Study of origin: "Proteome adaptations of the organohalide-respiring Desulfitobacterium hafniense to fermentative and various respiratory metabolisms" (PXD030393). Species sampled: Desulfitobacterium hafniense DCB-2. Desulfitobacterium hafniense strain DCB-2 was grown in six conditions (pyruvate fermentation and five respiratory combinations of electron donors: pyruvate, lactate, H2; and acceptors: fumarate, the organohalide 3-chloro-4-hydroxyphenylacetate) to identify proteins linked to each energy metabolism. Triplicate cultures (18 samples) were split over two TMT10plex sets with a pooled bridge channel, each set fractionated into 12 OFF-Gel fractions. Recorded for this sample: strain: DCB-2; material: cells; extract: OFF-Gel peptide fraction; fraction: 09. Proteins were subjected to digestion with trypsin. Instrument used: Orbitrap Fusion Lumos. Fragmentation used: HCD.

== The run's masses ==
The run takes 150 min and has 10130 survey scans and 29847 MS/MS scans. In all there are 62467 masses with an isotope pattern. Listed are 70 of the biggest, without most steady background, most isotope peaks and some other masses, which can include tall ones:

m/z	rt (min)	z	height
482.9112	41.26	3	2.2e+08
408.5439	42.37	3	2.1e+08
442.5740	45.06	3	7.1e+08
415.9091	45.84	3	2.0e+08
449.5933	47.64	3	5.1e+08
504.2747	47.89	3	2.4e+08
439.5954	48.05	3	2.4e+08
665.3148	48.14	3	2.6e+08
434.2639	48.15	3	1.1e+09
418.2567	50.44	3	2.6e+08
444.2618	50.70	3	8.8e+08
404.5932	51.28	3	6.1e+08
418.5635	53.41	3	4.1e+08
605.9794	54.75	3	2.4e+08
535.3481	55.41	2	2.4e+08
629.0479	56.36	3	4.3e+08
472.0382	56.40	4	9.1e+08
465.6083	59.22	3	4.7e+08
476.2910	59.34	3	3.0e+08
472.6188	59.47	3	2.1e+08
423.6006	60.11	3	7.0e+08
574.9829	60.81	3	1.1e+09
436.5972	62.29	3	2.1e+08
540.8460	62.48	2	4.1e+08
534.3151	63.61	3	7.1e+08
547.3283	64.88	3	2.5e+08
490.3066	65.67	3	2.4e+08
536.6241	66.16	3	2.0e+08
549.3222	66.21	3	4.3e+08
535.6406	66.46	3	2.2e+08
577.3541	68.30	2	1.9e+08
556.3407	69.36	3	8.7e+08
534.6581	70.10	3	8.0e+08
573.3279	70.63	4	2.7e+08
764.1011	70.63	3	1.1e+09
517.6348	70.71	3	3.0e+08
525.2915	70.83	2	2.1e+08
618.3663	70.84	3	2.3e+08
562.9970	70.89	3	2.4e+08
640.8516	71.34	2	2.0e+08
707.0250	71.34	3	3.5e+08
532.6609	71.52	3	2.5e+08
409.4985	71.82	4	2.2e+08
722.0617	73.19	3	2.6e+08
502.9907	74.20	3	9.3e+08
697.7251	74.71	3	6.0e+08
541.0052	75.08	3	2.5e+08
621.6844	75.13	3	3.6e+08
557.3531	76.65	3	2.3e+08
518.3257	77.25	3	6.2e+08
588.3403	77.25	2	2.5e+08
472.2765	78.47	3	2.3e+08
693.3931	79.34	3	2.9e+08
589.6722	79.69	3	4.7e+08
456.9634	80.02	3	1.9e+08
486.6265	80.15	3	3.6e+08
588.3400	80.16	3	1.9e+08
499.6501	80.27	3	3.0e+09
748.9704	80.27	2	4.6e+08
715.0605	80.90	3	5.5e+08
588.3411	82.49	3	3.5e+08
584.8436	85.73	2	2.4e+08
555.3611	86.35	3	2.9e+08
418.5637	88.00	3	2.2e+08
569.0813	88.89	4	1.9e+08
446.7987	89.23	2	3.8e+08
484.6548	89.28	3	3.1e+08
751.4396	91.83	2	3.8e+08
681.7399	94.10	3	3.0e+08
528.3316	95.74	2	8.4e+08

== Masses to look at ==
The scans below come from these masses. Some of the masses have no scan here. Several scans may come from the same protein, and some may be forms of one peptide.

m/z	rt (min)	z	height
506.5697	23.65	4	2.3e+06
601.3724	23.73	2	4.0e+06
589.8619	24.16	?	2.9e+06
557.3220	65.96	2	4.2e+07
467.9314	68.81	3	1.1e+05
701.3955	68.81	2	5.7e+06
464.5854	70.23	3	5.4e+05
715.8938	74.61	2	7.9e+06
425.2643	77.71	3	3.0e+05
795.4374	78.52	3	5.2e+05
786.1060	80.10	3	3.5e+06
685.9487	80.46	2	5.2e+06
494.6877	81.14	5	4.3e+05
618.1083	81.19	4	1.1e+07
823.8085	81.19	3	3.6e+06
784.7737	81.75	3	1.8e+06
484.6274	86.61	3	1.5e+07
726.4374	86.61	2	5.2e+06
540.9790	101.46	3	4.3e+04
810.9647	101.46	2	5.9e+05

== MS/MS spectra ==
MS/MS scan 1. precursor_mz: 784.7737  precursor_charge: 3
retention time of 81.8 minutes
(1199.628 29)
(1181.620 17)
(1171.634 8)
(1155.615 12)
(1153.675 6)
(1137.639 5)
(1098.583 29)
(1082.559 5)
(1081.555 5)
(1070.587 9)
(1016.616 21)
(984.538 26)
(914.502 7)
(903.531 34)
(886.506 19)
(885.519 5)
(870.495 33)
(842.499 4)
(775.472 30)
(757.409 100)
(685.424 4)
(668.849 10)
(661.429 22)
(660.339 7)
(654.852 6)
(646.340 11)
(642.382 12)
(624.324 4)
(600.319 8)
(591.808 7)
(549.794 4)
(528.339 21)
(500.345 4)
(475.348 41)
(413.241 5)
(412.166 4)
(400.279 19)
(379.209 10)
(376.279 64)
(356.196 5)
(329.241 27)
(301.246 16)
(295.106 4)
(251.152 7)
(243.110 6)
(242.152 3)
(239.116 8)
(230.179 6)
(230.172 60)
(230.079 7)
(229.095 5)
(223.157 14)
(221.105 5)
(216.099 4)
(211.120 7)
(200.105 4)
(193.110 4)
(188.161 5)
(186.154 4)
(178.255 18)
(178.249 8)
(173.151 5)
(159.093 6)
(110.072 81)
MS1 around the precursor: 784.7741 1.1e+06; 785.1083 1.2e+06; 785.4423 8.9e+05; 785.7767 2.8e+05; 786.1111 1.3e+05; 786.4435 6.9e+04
Identified fragments: 376.28 [y1], 475.35 [y2], 661.43 [y3], 775.47 [y4], 903.53 [y5], 1016.62 [y6], 1153.68 [y7], 329.24 [b1], 400.28 [b2], 528.34 [b3], 642.38 [b4], 757.41 [b5], 870.50 [b6], 984.54 [b7], 1098.58 [b8], 1199.63 [b9], 668.85 [b10(2+)], 886.51 [y5-NH3], 1081.56 [b8-NH3], 1181.62 [b9-H2O], 660.34 [b10-NH3(2+)], 301.25 [a1], 500.35 [a3], 842.50 [a6], 1070.59 [a8], 1171.63 [a9], 200.11 [int AQ], 211.12 [int TH-CO], 216.10 [int NT], 221.11 [int TH-H2O], 223.16 [int HI-CO], 229.10 [int NN], 230.08 [int ND], 239.12 [int TH], 242.15 [int IQ], 243.11 [int QN], 251.15 [int HI], 356.20 [int IQN], 379.21 [int HIQ], 110.07 [imm. H], 159.09 [imm. W], 230.17 [tag ion], 1082.56 [b8-NH3 isotope]
Interpretation: [TMT6plex]-VAQNDINNTHIQNWVK[TMT6plex] (0.99)
From: DUF1836 domain-containing protein (Dhaf_2901, B8FYK1)

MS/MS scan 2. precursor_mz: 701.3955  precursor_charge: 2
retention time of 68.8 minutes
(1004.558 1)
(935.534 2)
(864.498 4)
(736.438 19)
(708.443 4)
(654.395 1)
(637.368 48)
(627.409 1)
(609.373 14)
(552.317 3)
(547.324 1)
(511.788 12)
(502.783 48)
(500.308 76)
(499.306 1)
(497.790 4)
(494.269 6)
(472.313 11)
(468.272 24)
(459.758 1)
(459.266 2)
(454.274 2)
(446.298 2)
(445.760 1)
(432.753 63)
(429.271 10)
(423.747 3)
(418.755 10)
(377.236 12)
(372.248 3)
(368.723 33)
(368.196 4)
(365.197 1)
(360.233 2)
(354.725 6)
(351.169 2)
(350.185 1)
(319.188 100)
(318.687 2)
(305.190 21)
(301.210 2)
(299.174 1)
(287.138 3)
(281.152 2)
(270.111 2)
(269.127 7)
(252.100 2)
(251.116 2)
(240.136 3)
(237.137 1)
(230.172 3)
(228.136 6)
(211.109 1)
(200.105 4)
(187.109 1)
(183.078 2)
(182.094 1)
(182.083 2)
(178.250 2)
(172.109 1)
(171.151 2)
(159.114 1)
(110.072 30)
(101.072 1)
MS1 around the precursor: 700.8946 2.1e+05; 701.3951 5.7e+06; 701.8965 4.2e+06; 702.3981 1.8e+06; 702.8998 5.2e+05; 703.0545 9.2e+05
Identified fragments: 182.08 [y1], 281.15 [y2], 301.21 [b1], 372.25 [b2], 429.27 [b3], 500.31 [b4], 637.37 [b5], 736.44 [b6], 368.72 [b6(2+)], 864.50 [b7], 432.75 [b7(2+)], 935.53 [b8], 468.27 [b8(2+)], 511.79 [b9(2+)], 423.75 [b7-H2O(2+)], 459.27 [b8-H2O(2+)], 459.76 [b8-NH3(2+)], 1004.56 [b9-H2O], 502.78 [b9-H2O(2+)], 552.32 [b10-H2O(2+)], 472.31 [a4], 609.37 [a5], 708.44 [a6], 159.11 [int SV-CO], 172.11 [int QA-CO], 187.11 [int SV], 200.11 [int QA], 228.14 [int VQ], 237.14 [int HV], 269.13 [int QAS-H2O], 287.14 [int QAS], 299.17 [int VQA], 365.20 [int HVQ], 101.07 [imm. Q], 110.07 [imm. H], 230.17 [tag ion]
Interpretation: [TMT6plex]-AAGAHVQASVVY (0.99)
From: Acetyl-CoA carboxylase, biotin carboxyl carrier protein (Dhaf_3508, B8FQ65)

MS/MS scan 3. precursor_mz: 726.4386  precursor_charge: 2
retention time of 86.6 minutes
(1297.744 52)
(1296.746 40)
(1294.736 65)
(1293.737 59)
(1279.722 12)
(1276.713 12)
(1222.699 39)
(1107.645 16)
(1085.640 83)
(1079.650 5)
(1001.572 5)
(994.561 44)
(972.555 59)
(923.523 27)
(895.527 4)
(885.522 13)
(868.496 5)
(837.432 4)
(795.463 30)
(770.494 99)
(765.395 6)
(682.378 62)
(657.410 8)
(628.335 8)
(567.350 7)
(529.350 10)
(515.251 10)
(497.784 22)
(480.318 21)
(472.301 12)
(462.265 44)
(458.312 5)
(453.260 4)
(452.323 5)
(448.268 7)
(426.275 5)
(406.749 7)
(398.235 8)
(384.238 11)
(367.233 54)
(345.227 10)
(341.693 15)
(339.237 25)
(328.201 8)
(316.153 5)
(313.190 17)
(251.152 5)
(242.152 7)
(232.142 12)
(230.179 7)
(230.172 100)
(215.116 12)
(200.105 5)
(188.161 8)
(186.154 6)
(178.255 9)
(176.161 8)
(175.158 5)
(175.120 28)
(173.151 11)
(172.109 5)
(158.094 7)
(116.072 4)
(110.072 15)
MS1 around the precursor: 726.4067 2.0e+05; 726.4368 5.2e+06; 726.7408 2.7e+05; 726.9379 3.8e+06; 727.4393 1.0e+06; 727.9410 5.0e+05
Identified fragments: 175.12 [y1], 232.14 [y2], 345.23 [y3], 458.31 [y4], 529.35 [y5], 657.41 [y6], 770.49 [y7], 885.52 [y8], 972.56 [y9], 1085.64 [y10], 367.23 [b1], 480.32 [b2], 567.35 [b3], 682.38 [b4], 795.46 [b5], 398.24 [b5(2+)], 923.52 [b6], 462.27 [b6(2+)], 994.56 [b7], 497.78 [b7(2+)], 1107.65 [b8], 158.09 [y1-NH3], 215.12 [y2-NH3], 328.20 [y3-NH3], 868.50 [y8-NH3], 453.26 [b6-H2O(2+)], 339.24 [a1], 452.32 [a2], 895.53 [a6], 1079.65 [a8], 172.11 [int QA-CO], 200.11 [int QA], 242.15 [int IQ], 313.19 [int IQA], 316.15 [int LSD], 426.28 [int IQAI], 110.07 [imm. H], 230.17 [tag ion]
Interpretation: [TMT6plex]-HLSDIQAIIGR (0.99)
From: Pyridinium-3,5-bisthiocarboxylic acid mononucleotide nickel insertion protein (larC, B8G2K7)

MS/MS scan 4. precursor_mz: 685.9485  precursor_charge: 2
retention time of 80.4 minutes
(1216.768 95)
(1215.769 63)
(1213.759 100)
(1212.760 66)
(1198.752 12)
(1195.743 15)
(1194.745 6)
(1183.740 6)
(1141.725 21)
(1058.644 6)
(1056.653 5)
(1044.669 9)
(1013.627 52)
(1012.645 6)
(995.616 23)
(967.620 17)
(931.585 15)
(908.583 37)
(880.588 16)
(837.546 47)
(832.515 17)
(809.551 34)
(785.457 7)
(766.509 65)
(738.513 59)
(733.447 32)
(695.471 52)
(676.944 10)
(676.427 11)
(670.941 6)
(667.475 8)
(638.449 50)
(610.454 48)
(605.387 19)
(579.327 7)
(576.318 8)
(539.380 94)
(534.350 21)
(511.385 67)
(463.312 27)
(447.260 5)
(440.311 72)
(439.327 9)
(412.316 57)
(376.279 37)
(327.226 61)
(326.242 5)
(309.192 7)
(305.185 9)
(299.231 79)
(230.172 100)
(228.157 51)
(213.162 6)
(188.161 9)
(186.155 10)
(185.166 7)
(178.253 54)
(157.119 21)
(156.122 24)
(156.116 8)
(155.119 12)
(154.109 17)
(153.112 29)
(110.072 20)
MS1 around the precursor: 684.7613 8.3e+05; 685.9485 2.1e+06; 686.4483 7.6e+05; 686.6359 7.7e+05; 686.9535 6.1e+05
Identified fragments: -
Interpretation: unknown

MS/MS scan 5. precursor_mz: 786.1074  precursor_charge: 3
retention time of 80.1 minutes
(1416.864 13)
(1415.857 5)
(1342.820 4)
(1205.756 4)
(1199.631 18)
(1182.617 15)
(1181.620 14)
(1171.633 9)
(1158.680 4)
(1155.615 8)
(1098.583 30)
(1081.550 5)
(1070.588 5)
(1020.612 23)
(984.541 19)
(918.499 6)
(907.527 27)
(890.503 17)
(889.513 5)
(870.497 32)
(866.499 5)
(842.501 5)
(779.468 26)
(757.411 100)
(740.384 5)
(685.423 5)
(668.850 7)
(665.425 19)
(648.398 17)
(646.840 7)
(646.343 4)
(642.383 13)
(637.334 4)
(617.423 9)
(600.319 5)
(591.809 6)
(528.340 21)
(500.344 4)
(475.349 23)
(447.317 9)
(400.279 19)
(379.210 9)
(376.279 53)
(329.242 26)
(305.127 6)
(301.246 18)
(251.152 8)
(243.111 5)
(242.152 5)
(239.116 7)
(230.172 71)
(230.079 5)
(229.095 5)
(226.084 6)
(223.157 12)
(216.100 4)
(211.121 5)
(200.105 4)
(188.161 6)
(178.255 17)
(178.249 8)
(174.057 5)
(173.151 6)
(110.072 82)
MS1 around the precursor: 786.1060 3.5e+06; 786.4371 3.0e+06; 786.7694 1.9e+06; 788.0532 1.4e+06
Against scan 1, this peptide measures about 4.00 Da heavier. Recurring here: that scan's b5, b6, b7, b8, b9, b10(2+), y1 and y2. Moved by the same mass: scan 1's y3 to 665.43, y4 to 779.47, y5 to 907.53, y6 to 1020.61.
Identified fragments: 376.28 [y1], 475.35 [y2], 665.43 [y3], 779.47 [y4], 907.53 [y5], 1020.61 [y6], 329.24 [b1], 400.28 [b2], 528.34 [b3], 642.38 [b4], 757.41 [b5], 870.50 [b6], 984.54 [b7], 1098.58 [b8], 1199.63 [b9], 668.85 [b10(2+)], 648.40 [y3-NH3], 890.50 [y5-NH3], 740.38 [b5-NH3], 1081.55 [b8-NH3], 1181.62 [b9-H2O], 301.25 [a1], 500.34 [a3], 842.50 [a6], 1070.59 [a8], 1171.63 [a9], 200.11 [int AQ], 211.12 [int TH-CO], 216.10 [int NT], 223.16 [int HI-CO], 229.10 [int NN], 230.08 [int ND], 239.12 [int TH], 242.15 [int IQ], 243.11 [int QN], 251.15 [int HI], 305.13 [int NW[Trp->Kynurenin]], 379.21 [int HIQ], 110.07 [imm. H], 230.17 [tag ion], 1182.62 [b9-H2O isotope]
Interpretation: [TMT6plex]-VAQNDINNTHIQNW[Trp->Kynurenin]VK[TMT6plex] (0.90)
From: DUF1836 domain-containing protein (Dhaf_2901, B8FYK1)

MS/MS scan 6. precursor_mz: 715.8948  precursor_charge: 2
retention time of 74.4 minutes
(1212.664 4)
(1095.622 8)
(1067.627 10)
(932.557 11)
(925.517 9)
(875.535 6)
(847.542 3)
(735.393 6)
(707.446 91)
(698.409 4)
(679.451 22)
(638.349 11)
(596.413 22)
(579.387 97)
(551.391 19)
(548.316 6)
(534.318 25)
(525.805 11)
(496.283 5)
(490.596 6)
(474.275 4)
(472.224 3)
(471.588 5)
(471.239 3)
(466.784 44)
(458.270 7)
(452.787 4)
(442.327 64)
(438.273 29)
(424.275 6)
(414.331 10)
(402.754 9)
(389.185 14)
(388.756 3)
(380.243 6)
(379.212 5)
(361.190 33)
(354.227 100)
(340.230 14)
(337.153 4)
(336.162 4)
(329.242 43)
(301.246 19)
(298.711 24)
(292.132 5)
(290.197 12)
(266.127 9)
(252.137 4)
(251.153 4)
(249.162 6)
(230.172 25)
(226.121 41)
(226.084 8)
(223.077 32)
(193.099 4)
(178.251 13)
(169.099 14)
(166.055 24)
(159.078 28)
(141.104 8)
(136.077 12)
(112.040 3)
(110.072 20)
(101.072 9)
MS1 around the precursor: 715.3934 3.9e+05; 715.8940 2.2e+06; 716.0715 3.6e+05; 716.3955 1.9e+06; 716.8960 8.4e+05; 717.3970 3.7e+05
Identified fragments: 166.06 [y1], 223.08 [y2], 336.16 [y3], 329.24 [b1], 442.33 [b2], 579.39 [b3], 707.45 [b4], 402.75 [b5(2+)], 875.54 [b6], 438.27 [b6(2+)], 932.56 [b7], 466.78 [b7(2+)], 1095.62 [b8], 548.32 [b8(2+)], 159.08 [y2-CH4SO], 458.27 [b7-NH3(2+)], 301.25 [a1], 414.33 [a2], 551.39 [a3], 679.45 [a4], 847.54 [a6], 1067.63 [a8], 141.10 [int PA-CO], 169.10 [int PA], 226.12 [int QP], 251.15 [int IH], 266.13 [int HQ], 292.13 [int AGY], 379.21 [int IHQ], 389.19 [int PAGY], 101.07 [imm. Q], 110.07 [imm. H], 136.08 [imm. Y], 230.17 [tag ion]
Interpretation: [TMT6plex]-VIHQPAGYIGM[Oxidation] (0.99)
From: Xanthine dehydrogenase (Dhaf_3138, B8G0A0)

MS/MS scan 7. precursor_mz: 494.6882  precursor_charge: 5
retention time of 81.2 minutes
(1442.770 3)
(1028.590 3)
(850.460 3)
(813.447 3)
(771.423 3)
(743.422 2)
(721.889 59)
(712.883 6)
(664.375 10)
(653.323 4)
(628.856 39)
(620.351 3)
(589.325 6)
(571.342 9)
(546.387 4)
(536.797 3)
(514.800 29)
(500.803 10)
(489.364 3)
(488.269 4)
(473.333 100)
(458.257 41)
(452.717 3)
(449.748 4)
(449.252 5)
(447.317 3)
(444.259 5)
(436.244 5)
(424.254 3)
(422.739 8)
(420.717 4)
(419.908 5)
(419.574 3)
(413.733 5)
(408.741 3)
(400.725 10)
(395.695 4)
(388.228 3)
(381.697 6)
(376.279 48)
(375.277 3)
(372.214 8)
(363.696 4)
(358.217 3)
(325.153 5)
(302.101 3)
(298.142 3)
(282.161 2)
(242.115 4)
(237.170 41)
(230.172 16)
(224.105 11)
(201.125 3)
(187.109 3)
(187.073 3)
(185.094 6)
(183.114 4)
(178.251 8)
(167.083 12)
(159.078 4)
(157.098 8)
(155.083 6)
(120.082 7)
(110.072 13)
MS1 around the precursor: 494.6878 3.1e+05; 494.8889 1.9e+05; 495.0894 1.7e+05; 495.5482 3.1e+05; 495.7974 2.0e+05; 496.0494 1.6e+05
Identified fragments: 376.28 [y1], 473.33 [y2], 237.17 [y2(2+)], 743.42 [b4], 372.21 [b4(2+)], 422.74 [b5(2+)], 282.16 [b5(3+)], 458.26 [b6(2+)], 1028.59 [b7], 514.80 [b7(2+)], 571.34 [b8(2+)], 628.86 [b9(2+)], 419.57 [b9(3+)], 664.38 [b10(2+)], 1442.77 [b11], 721.89 [b11(2+)], 771.42 [b12(2+)], 850.46 [b14(2+)], 413.73 [b5-H2O(2+)], 449.25 [b6-H2O(2+)], 449.75 [b6-NH3(2+)], 712.88 [b11-H2O(2+)], 155.08 [int GP], 157.10 [int PS-CO], 159.08 [int TG], 167.08 [int PS-H2O], 183.11 [int VT-H2O], 185.09 [int PS], 187.07 [int DA], 201.13 [int VT], 224.11 [int GPS-H2O], 242.12 [int GPS], 302.10 [int DAD], 110.07 [imm. H], 230.17 [tag ion]
Interpretation: [TMT6plex]-RGYHTAILDADVTGPSIPK[TMT6plex] (0.99)
From: Iron-sulfur cluster carrier protein (Dhaf_1985, B8FRB0)

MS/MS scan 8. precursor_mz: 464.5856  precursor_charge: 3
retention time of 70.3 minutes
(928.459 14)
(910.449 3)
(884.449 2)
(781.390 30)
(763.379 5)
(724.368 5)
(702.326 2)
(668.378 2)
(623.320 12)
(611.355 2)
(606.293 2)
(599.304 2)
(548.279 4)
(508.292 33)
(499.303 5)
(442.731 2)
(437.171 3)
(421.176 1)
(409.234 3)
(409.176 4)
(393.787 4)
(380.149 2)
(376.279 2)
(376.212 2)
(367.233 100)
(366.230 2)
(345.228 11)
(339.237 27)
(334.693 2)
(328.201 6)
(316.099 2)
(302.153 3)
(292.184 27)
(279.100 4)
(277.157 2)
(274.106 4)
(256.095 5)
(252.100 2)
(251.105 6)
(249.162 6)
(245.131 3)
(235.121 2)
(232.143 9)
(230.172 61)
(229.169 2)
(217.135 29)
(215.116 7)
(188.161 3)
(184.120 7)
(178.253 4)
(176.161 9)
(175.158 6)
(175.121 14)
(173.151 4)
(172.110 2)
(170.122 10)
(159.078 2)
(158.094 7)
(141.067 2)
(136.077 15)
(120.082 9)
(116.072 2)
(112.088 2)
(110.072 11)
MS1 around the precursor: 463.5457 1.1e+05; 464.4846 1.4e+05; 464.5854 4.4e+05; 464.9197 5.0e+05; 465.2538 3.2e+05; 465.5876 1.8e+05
Identified fragments: 175.12 [y1], 232.14 [y2], 345.23 [y3], 508.29 [y4], 623.32 [y5], 724.37 [y6], 781.39 [y7], 928.46 [y8], 367.23 [b1], 184.12 [b1(2+)], 611.36 [b3], 668.38 [b4], 334.69 [b4(2+)], 884.45 [b6], 442.73 [b6(2+)], 158.09 [y1-NH3], 215.12 [y2-NH3], 328.20 [y3-NH3], 606.29 [y5-NH3], 763.38 [y7-H2O], 910.45 [y8-H2O], 376.21 [b5-H2O(2+)], 339.24 [a1], 141.07 [int GT-H2O], 159.08 [int GT], 217.14 [int PF-CO], 245.13 [int PF], 249.16 [int YL-CO], 251.11 [int DY-CO], 256.10 [int GTD-H2O], 274.11 [int GTD], 277.16 [int YL], 279.10 [int DY], 302.15 [int PFG], 380.15 [int TDY], 421.18 [int FGTD], 437.17 [int GTDY], 110.07 [imm. H], 112.09 [imm. R-NH3], 120.08 [imm. F], 136.08 [imm. Y], 230.17 [tag ion]
Interpretation: [TMT6plex]-HPFGTDYLGR (0.99)
From: Binding-protein-dependent transport systems inner membrane component (Dhaf_2552, B8FV70)

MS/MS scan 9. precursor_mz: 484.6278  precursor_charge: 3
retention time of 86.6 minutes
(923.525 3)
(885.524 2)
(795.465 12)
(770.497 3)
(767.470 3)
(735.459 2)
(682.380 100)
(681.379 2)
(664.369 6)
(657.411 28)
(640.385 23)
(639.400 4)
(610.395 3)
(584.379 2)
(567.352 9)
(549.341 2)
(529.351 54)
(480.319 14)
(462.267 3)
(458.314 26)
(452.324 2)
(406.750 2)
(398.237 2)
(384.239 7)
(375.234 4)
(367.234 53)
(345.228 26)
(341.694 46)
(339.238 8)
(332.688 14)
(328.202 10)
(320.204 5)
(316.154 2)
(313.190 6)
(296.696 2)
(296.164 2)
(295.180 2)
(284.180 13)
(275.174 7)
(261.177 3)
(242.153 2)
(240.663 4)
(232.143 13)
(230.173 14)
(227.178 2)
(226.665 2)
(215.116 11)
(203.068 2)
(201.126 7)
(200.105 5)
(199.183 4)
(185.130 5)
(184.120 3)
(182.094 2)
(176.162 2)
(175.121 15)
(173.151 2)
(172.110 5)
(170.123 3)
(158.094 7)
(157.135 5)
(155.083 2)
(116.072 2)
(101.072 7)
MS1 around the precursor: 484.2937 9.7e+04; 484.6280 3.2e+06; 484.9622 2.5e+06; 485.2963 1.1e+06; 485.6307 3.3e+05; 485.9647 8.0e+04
The same neutral mass as scan 3, in a different charge state and at about the same time. Shared peaks include scan 3's y1, y2, y3, y4, y5, y6, y7 and y8.
Identified fragments: 175.12 [y1], 232.14 [y2], 345.23 [y3], 458.31 [y4], 529.35 [y5], 657.41 [y6], 770.50 [y7], 885.52 [y8], 367.23 [b1], 184.12 [b1(2+)], 480.32 [b2], 240.66 [b2(2+)], 567.35 [b3], 284.18 [b3(2+)], 682.38 [b4], 341.69 [b4(2+)], 795.47 [b5], 398.24 [b5(2+)], 923.53 [b6], 462.27 [b6(2+)], 158.09 [y1-NH3], 215.12 [y2-NH3], 328.20 [y3-NH3], 640.39 [y6-NH3], 549.34 [b3-H2O], 275.17 [b3-H2O(2+)], 664.37 [b4-H2O], 332.69 [b4-H2O(2+)], 339.24 [a1], 452.32 [a2], 767.47 [a5], 157.14 [int AI-CO], 172.11 [int QA-CO], 185.13 [int AI], 199.18 [int II-CO], 200.11 [int QA], 201.13 [int LS], 203.07 [int SD], 227.18 [int II], 242.15 [int IQ], 313.19 [int IQA], 316.15 [int LSD], 101.07 [imm. Q], 230.17 [tag ion]
Interpretation: [TMT6plex]-HLSDIQAIIGR (0.99)
From: Pyridinium-3,5-bisthiocarboxylic acid mononucleotide nickel insertion protein (larC, B8G2K7)

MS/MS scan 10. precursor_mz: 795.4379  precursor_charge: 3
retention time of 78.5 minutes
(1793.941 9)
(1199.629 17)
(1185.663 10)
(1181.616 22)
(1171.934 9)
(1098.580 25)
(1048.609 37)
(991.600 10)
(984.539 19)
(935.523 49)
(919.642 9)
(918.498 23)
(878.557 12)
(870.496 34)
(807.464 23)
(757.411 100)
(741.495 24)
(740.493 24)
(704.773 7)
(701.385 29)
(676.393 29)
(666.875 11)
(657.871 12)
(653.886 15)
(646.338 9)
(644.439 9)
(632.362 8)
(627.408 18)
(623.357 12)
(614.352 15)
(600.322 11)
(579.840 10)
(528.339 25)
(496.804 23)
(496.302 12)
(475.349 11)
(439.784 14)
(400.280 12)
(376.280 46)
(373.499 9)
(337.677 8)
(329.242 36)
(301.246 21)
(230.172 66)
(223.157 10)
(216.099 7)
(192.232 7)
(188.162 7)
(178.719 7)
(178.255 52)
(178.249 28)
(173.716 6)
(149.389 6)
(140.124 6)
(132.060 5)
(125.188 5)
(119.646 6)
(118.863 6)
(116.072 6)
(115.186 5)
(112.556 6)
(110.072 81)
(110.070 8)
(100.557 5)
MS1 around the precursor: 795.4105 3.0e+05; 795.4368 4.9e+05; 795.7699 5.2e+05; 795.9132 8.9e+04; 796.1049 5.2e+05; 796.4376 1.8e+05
Relative to scan 1, this peptide measures about 31.99 Da heavier. The peaks in common include that scan's b3, b5, b6, b7, b8, b9, y1 and y2. Shifted by that mass: scan 1's y4 to 807.46, y5 to 935.52, y6 to 1048.61, y7 to 1185.66.
Identified fragments: 376.28 [y1], 475.35 [y2], 807.46 [y4], 935.52 [y5], 1048.61 [y6], 1185.66 [y7], 329.24 [b1], 400.28 [b2], 528.34 [b3], 757.41 [b5], 870.50 [b6], 984.54 [b7], 1098.58 [b8], 1199.63 [b9], 676.39 [y3-NH3], 918.50 [y5-NH3], 1181.62 [b9-H2O], 301.25 [a1], 216.10 [int NT], 110.07 [imm. H], 230.17 [tag ion]
Interpretation: [TMT6plex]-VAQNDINNTHIQNW[Dioxidation]VK[TMT6plex] (0.90)
From: DUF1836 domain-containing protein (Dhaf_2901, B8FYK1)

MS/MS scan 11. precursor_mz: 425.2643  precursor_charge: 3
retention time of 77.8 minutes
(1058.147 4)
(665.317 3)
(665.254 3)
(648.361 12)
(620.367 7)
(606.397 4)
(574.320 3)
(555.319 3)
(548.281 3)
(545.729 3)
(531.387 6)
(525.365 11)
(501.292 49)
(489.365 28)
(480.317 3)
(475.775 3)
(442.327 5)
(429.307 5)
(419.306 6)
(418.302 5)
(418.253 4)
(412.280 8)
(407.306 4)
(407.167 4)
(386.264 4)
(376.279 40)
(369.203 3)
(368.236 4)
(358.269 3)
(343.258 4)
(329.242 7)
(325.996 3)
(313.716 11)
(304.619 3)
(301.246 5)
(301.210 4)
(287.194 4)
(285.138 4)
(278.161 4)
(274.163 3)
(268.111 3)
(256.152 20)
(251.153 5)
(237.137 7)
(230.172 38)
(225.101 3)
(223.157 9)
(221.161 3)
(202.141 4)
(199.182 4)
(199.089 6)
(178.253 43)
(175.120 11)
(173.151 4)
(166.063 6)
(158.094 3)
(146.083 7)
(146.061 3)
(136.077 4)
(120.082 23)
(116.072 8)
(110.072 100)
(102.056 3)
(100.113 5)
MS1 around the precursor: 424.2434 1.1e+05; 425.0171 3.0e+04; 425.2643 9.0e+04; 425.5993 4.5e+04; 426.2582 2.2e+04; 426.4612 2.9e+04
Identified fragments: 376.28 [y1], 489.37 [y2], 313.72 [y3(2+)], 287.19 [b1], 386.26 [b2], 501.29 [b3], 648.36 [b4], 358.27 [a2], 620.37 [a4], 223.16 [int HI-CO], 251.15 [int HI], 285.14 [int FH], 110.07 [imm. H], 120.08 [imm. F], 230.17 [tag ion]
Interpretation: [TMT6plex]-GVDFHIK[TMT6plex] (0.85)
From: ABC transporter related (Dhaf_1720, B8FPV2)

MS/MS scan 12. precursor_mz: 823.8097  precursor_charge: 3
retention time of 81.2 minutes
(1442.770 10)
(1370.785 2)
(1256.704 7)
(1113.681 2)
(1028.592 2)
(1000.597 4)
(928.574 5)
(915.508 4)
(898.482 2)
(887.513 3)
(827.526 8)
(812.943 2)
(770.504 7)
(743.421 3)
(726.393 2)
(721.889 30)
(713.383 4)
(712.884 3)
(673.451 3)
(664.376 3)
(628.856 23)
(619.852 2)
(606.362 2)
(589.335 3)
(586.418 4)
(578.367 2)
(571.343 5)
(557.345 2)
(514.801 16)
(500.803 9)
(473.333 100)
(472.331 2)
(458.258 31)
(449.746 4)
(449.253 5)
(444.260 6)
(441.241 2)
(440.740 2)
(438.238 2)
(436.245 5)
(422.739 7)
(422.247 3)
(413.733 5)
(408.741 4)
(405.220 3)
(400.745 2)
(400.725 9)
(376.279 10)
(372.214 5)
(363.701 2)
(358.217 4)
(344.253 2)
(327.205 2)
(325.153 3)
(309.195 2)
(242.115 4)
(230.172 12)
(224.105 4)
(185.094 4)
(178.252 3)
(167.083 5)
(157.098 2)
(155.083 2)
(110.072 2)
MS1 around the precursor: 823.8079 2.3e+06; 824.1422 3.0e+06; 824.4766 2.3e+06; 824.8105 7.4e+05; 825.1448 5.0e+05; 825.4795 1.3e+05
The same neutral mass as scan 7, in a different charge state and at about the same time. Shared peaks include that scan's b7(2+), b8(2+), b9(2+), b10(2+), b11, b11(2+), y1 and y2.
Identified fragments: 376.28 [y1], 473.33 [y2], 586.42 [y3], 673.45 [y4], 770.50 [y5], 827.53 [y6], 928.57 [y7], 606.36 [b3], 743.42 [b4], 372.21 [b4(2+)], 422.74 [b5(2+)], 915.51 [b6], 458.26 [b6(2+)], 1028.59 [b7], 514.80 [b7(2+)], 571.34 [b8(2+)], 1256.70 [b9], 628.86 [b9(2+)], 664.38 [b10(2+)], 1442.77 [b11], 721.89 [b11(2+)], 589.34 [b3-NH3], 726.39 [b4-NH3], 363.70 [b4-NH3(2+)], 413.73 [b5-H2O(2+)], 898.48 [b6-NH3], 449.25 [b6-H2O(2+)], 449.75 [b6-NH3(2+)], 619.85 [b9-H2O(2+)], 712.88 [b11-H2O(2+)], 812.94 [b13-H2O(2+)], 578.37 [a3], 887.51 [a6], 1000.60 [a7], 155.08 [int GP], 157.10 [int PS-CO], 167.08 [int PS-H2O], 185.09 [int PS], 224.11 [int GPS-H2O], 242.12 [int GPS], 110.07 [imm. H], 230.17 [tag ion], 713.38 [b11-H2O(2+) isotope]
Interpretation: [TMT6plex]-RGYHTAILDADVTGPSIPK[TMT6plex] (0.99)
From: Iron-sulfur cluster carrier protein (Dhaf_1985, B8FRB0)

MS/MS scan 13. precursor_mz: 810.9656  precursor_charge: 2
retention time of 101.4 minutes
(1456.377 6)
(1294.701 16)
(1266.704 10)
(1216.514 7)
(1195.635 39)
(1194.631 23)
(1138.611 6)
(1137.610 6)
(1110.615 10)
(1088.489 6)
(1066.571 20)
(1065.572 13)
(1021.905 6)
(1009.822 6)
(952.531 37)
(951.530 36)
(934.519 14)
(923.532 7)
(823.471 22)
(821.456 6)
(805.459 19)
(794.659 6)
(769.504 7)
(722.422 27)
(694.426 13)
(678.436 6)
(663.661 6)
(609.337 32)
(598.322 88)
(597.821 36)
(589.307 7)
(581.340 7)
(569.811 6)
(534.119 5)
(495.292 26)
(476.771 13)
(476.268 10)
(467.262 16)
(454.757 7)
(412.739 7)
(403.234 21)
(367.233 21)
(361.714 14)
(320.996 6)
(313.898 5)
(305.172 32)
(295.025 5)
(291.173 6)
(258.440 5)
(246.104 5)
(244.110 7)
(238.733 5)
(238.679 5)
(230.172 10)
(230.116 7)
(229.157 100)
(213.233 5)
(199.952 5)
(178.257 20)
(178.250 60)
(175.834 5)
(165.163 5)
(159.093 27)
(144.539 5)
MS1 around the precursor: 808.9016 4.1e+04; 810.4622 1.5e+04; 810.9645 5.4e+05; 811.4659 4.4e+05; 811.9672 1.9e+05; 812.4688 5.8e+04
Identified fragments: 229.16 [y2], 367.23 [b1], 495.29 [b2], 609.34 [b3], 722.42 [b4], 823.47 [b5], 951.53 [b6], 476.27 [b6(2+)], 1137.61 [b7], 1194.63 [b8], 597.82 [b8(2+)], 805.46 [b5-H2O], 467.26 [b6-H2O(2+)], 589.31 [b8-NH3(2+)], 581.34 [a3], 694.43 [a4], 923.53 [a6], 230.12 [int TQ], 244.11 [int WG], 159.09 [imm. W], 230.17 [tag ion], 952.53 [b6 isotope], 1138.61 [b7 isotope]
Interpretation: [TMT6plex]-HQNLTQWGVVPL (0.99)
From: Superoxide dismutase (Dhaf_1236, B8G178)

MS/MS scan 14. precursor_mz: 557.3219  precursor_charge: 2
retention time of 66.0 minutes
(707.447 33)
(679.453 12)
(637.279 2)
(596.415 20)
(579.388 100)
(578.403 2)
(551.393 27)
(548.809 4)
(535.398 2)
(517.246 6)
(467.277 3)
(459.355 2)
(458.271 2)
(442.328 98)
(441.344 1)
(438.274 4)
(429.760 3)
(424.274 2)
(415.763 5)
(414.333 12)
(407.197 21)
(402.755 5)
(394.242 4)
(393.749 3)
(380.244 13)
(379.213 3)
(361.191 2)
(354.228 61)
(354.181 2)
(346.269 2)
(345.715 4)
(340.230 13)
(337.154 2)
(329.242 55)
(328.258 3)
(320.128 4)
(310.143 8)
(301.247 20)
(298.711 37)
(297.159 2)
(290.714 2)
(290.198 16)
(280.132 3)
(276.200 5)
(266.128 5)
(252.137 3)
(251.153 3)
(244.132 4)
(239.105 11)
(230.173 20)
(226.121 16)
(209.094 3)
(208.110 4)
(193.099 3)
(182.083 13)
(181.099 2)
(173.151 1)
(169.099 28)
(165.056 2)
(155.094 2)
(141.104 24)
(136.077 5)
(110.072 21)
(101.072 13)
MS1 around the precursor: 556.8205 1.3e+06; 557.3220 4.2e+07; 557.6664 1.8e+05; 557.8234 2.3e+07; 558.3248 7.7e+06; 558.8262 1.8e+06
Compared with scan 6, this peptide measures about 317.15 Da lighter. Shared peaks include that scan's b1, b2, b3, b4, b5(2+) and b6(2+).
Identified fragments: 182.08 [y1], 239.11 [y2], 310.14 [y3], 407.20 [y4], 329.24 [b1], 442.33 [b2], 579.39 [b3], 707.45 [b4], 354.23 [b4(2+)], 402.76 [b5(2+)], 438.27 [b6(2+)], 345.72 [b4-NH3(2+)], 393.75 [b5-H2O(2+)], 394.24 [b5-NH3(2+)], 429.76 [b6-NH3(2+)], 458.27 [b7-NH3(2+)], 301.25 [a1], 414.33 [a2], 551.39 [a3], 679.45 [a4], 548.81 [precursor-NH3(2+)], 141.10 [int PA-CO], 169.10 [int PA], 226.12 [int QP], 251.15 [int IH], 266.13 [int HQ], 297.16 [int QPA], 354.18 [int QPAG], 379.21 [int IHQ], 101.07 [imm. Q], 110.07 [imm. H], 136.08 [imm. Y], 230.17 [tag ion]
Interpretation: [TMT6plex]-VIHQPAGY (0.99)
From: Xanthine dehydrogenase (Dhaf_3138, B8G0A0)

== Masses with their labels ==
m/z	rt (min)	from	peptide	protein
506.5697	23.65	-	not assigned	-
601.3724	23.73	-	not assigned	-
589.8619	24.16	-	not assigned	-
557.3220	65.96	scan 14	[TMT6plex]-VIHQPAGY	Xanthine dehydrogenase (B8G0A0)
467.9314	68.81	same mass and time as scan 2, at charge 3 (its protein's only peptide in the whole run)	[TMT6plex]-AAGAHVQASVVY	Acetyl-CoA carboxylase, biotin carboxyl carrier protein (B8FQ65) (rests on one peptide)
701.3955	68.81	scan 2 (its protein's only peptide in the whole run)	[TMT6plex]-AAGAHVQASVVY	Acetyl-CoA carboxylase, biotin carboxyl carrier protein (B8FQ65) (rests on one peptide)
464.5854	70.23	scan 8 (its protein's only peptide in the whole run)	[TMT6plex]-HPFGTDYLGR	Binding-protein-dependent transport systems inner membrane component (B8FV70) (rests on one peptide)
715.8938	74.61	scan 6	[TMT6plex]-VIHQPAGYIGM[Oxidation]	Xanthine dehydrogenase (B8G0A0)
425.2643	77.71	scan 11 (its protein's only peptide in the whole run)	[TMT6plex]-GVDFHIK[TMT6plex]	ABC transporter related (B8FPV2) (rests on one peptide)
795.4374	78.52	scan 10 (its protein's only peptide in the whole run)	[TMT6plex]-VAQNDINNTHIQNW[Dioxidation]VK[TMT6plex]	DUF1836 domain-containing protein (B8FYK1) (rests on one peptide)
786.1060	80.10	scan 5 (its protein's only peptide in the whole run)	[TMT6plex]-VAQNDINNTHIQNW[Trp->Kynurenin]VK[TMT6plex]	DUF1836 domain-containing protein (B8FYK1) (rests on one peptide)
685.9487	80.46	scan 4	not assigned	-
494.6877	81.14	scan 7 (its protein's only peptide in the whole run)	[TMT6plex]-RGYHTAILDADVTGPSIPK[TMT6plex]	Iron-sulfur cluster carrier protein (B8FRB0) (rests on one peptide)
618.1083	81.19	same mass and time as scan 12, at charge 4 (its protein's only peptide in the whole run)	[TMT6plex]-RGYHTAILDADVTGPSIPK[TMT6plex]	Iron-sulfur cluster carrier protein (B8FRB0) (rests on one peptide)
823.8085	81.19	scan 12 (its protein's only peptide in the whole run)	[TMT6plex]-RGYHTAILDADVTGPSIPK[TMT6plex]	Iron-sulfur cluster carrier protein (B8FRB0) (rests on one peptide)
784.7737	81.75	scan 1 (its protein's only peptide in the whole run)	[TMT6plex]-VAQNDINNTHIQNWVK[TMT6plex]	DUF1836 domain-containing protein (B8FYK1) (rests on one peptide)
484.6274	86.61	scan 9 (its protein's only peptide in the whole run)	[TMT6plex]-HLSDIQAIIGR	larC (rests on one peptide)
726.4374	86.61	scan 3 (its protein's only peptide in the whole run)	[TMT6plex]-HLSDIQAIIGR	larC (rests on one peptide)
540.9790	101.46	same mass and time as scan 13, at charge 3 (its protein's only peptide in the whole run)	[TMT6plex]-HQNLTQWGVVPL	Superoxide dismutase (B8G178) (rests on one peptide)
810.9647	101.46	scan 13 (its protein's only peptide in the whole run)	[TMT6plex]-HQNLTQWGVVPL	Superoxide dismutase (B8G178) (rests on one peptide)

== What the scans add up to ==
- Scans 6 and 14: 2 peptides of Xanthine dehydrogenase (Dhaf_3138, B8G0A0). These scans cover residues 293-303 of its 398 residues.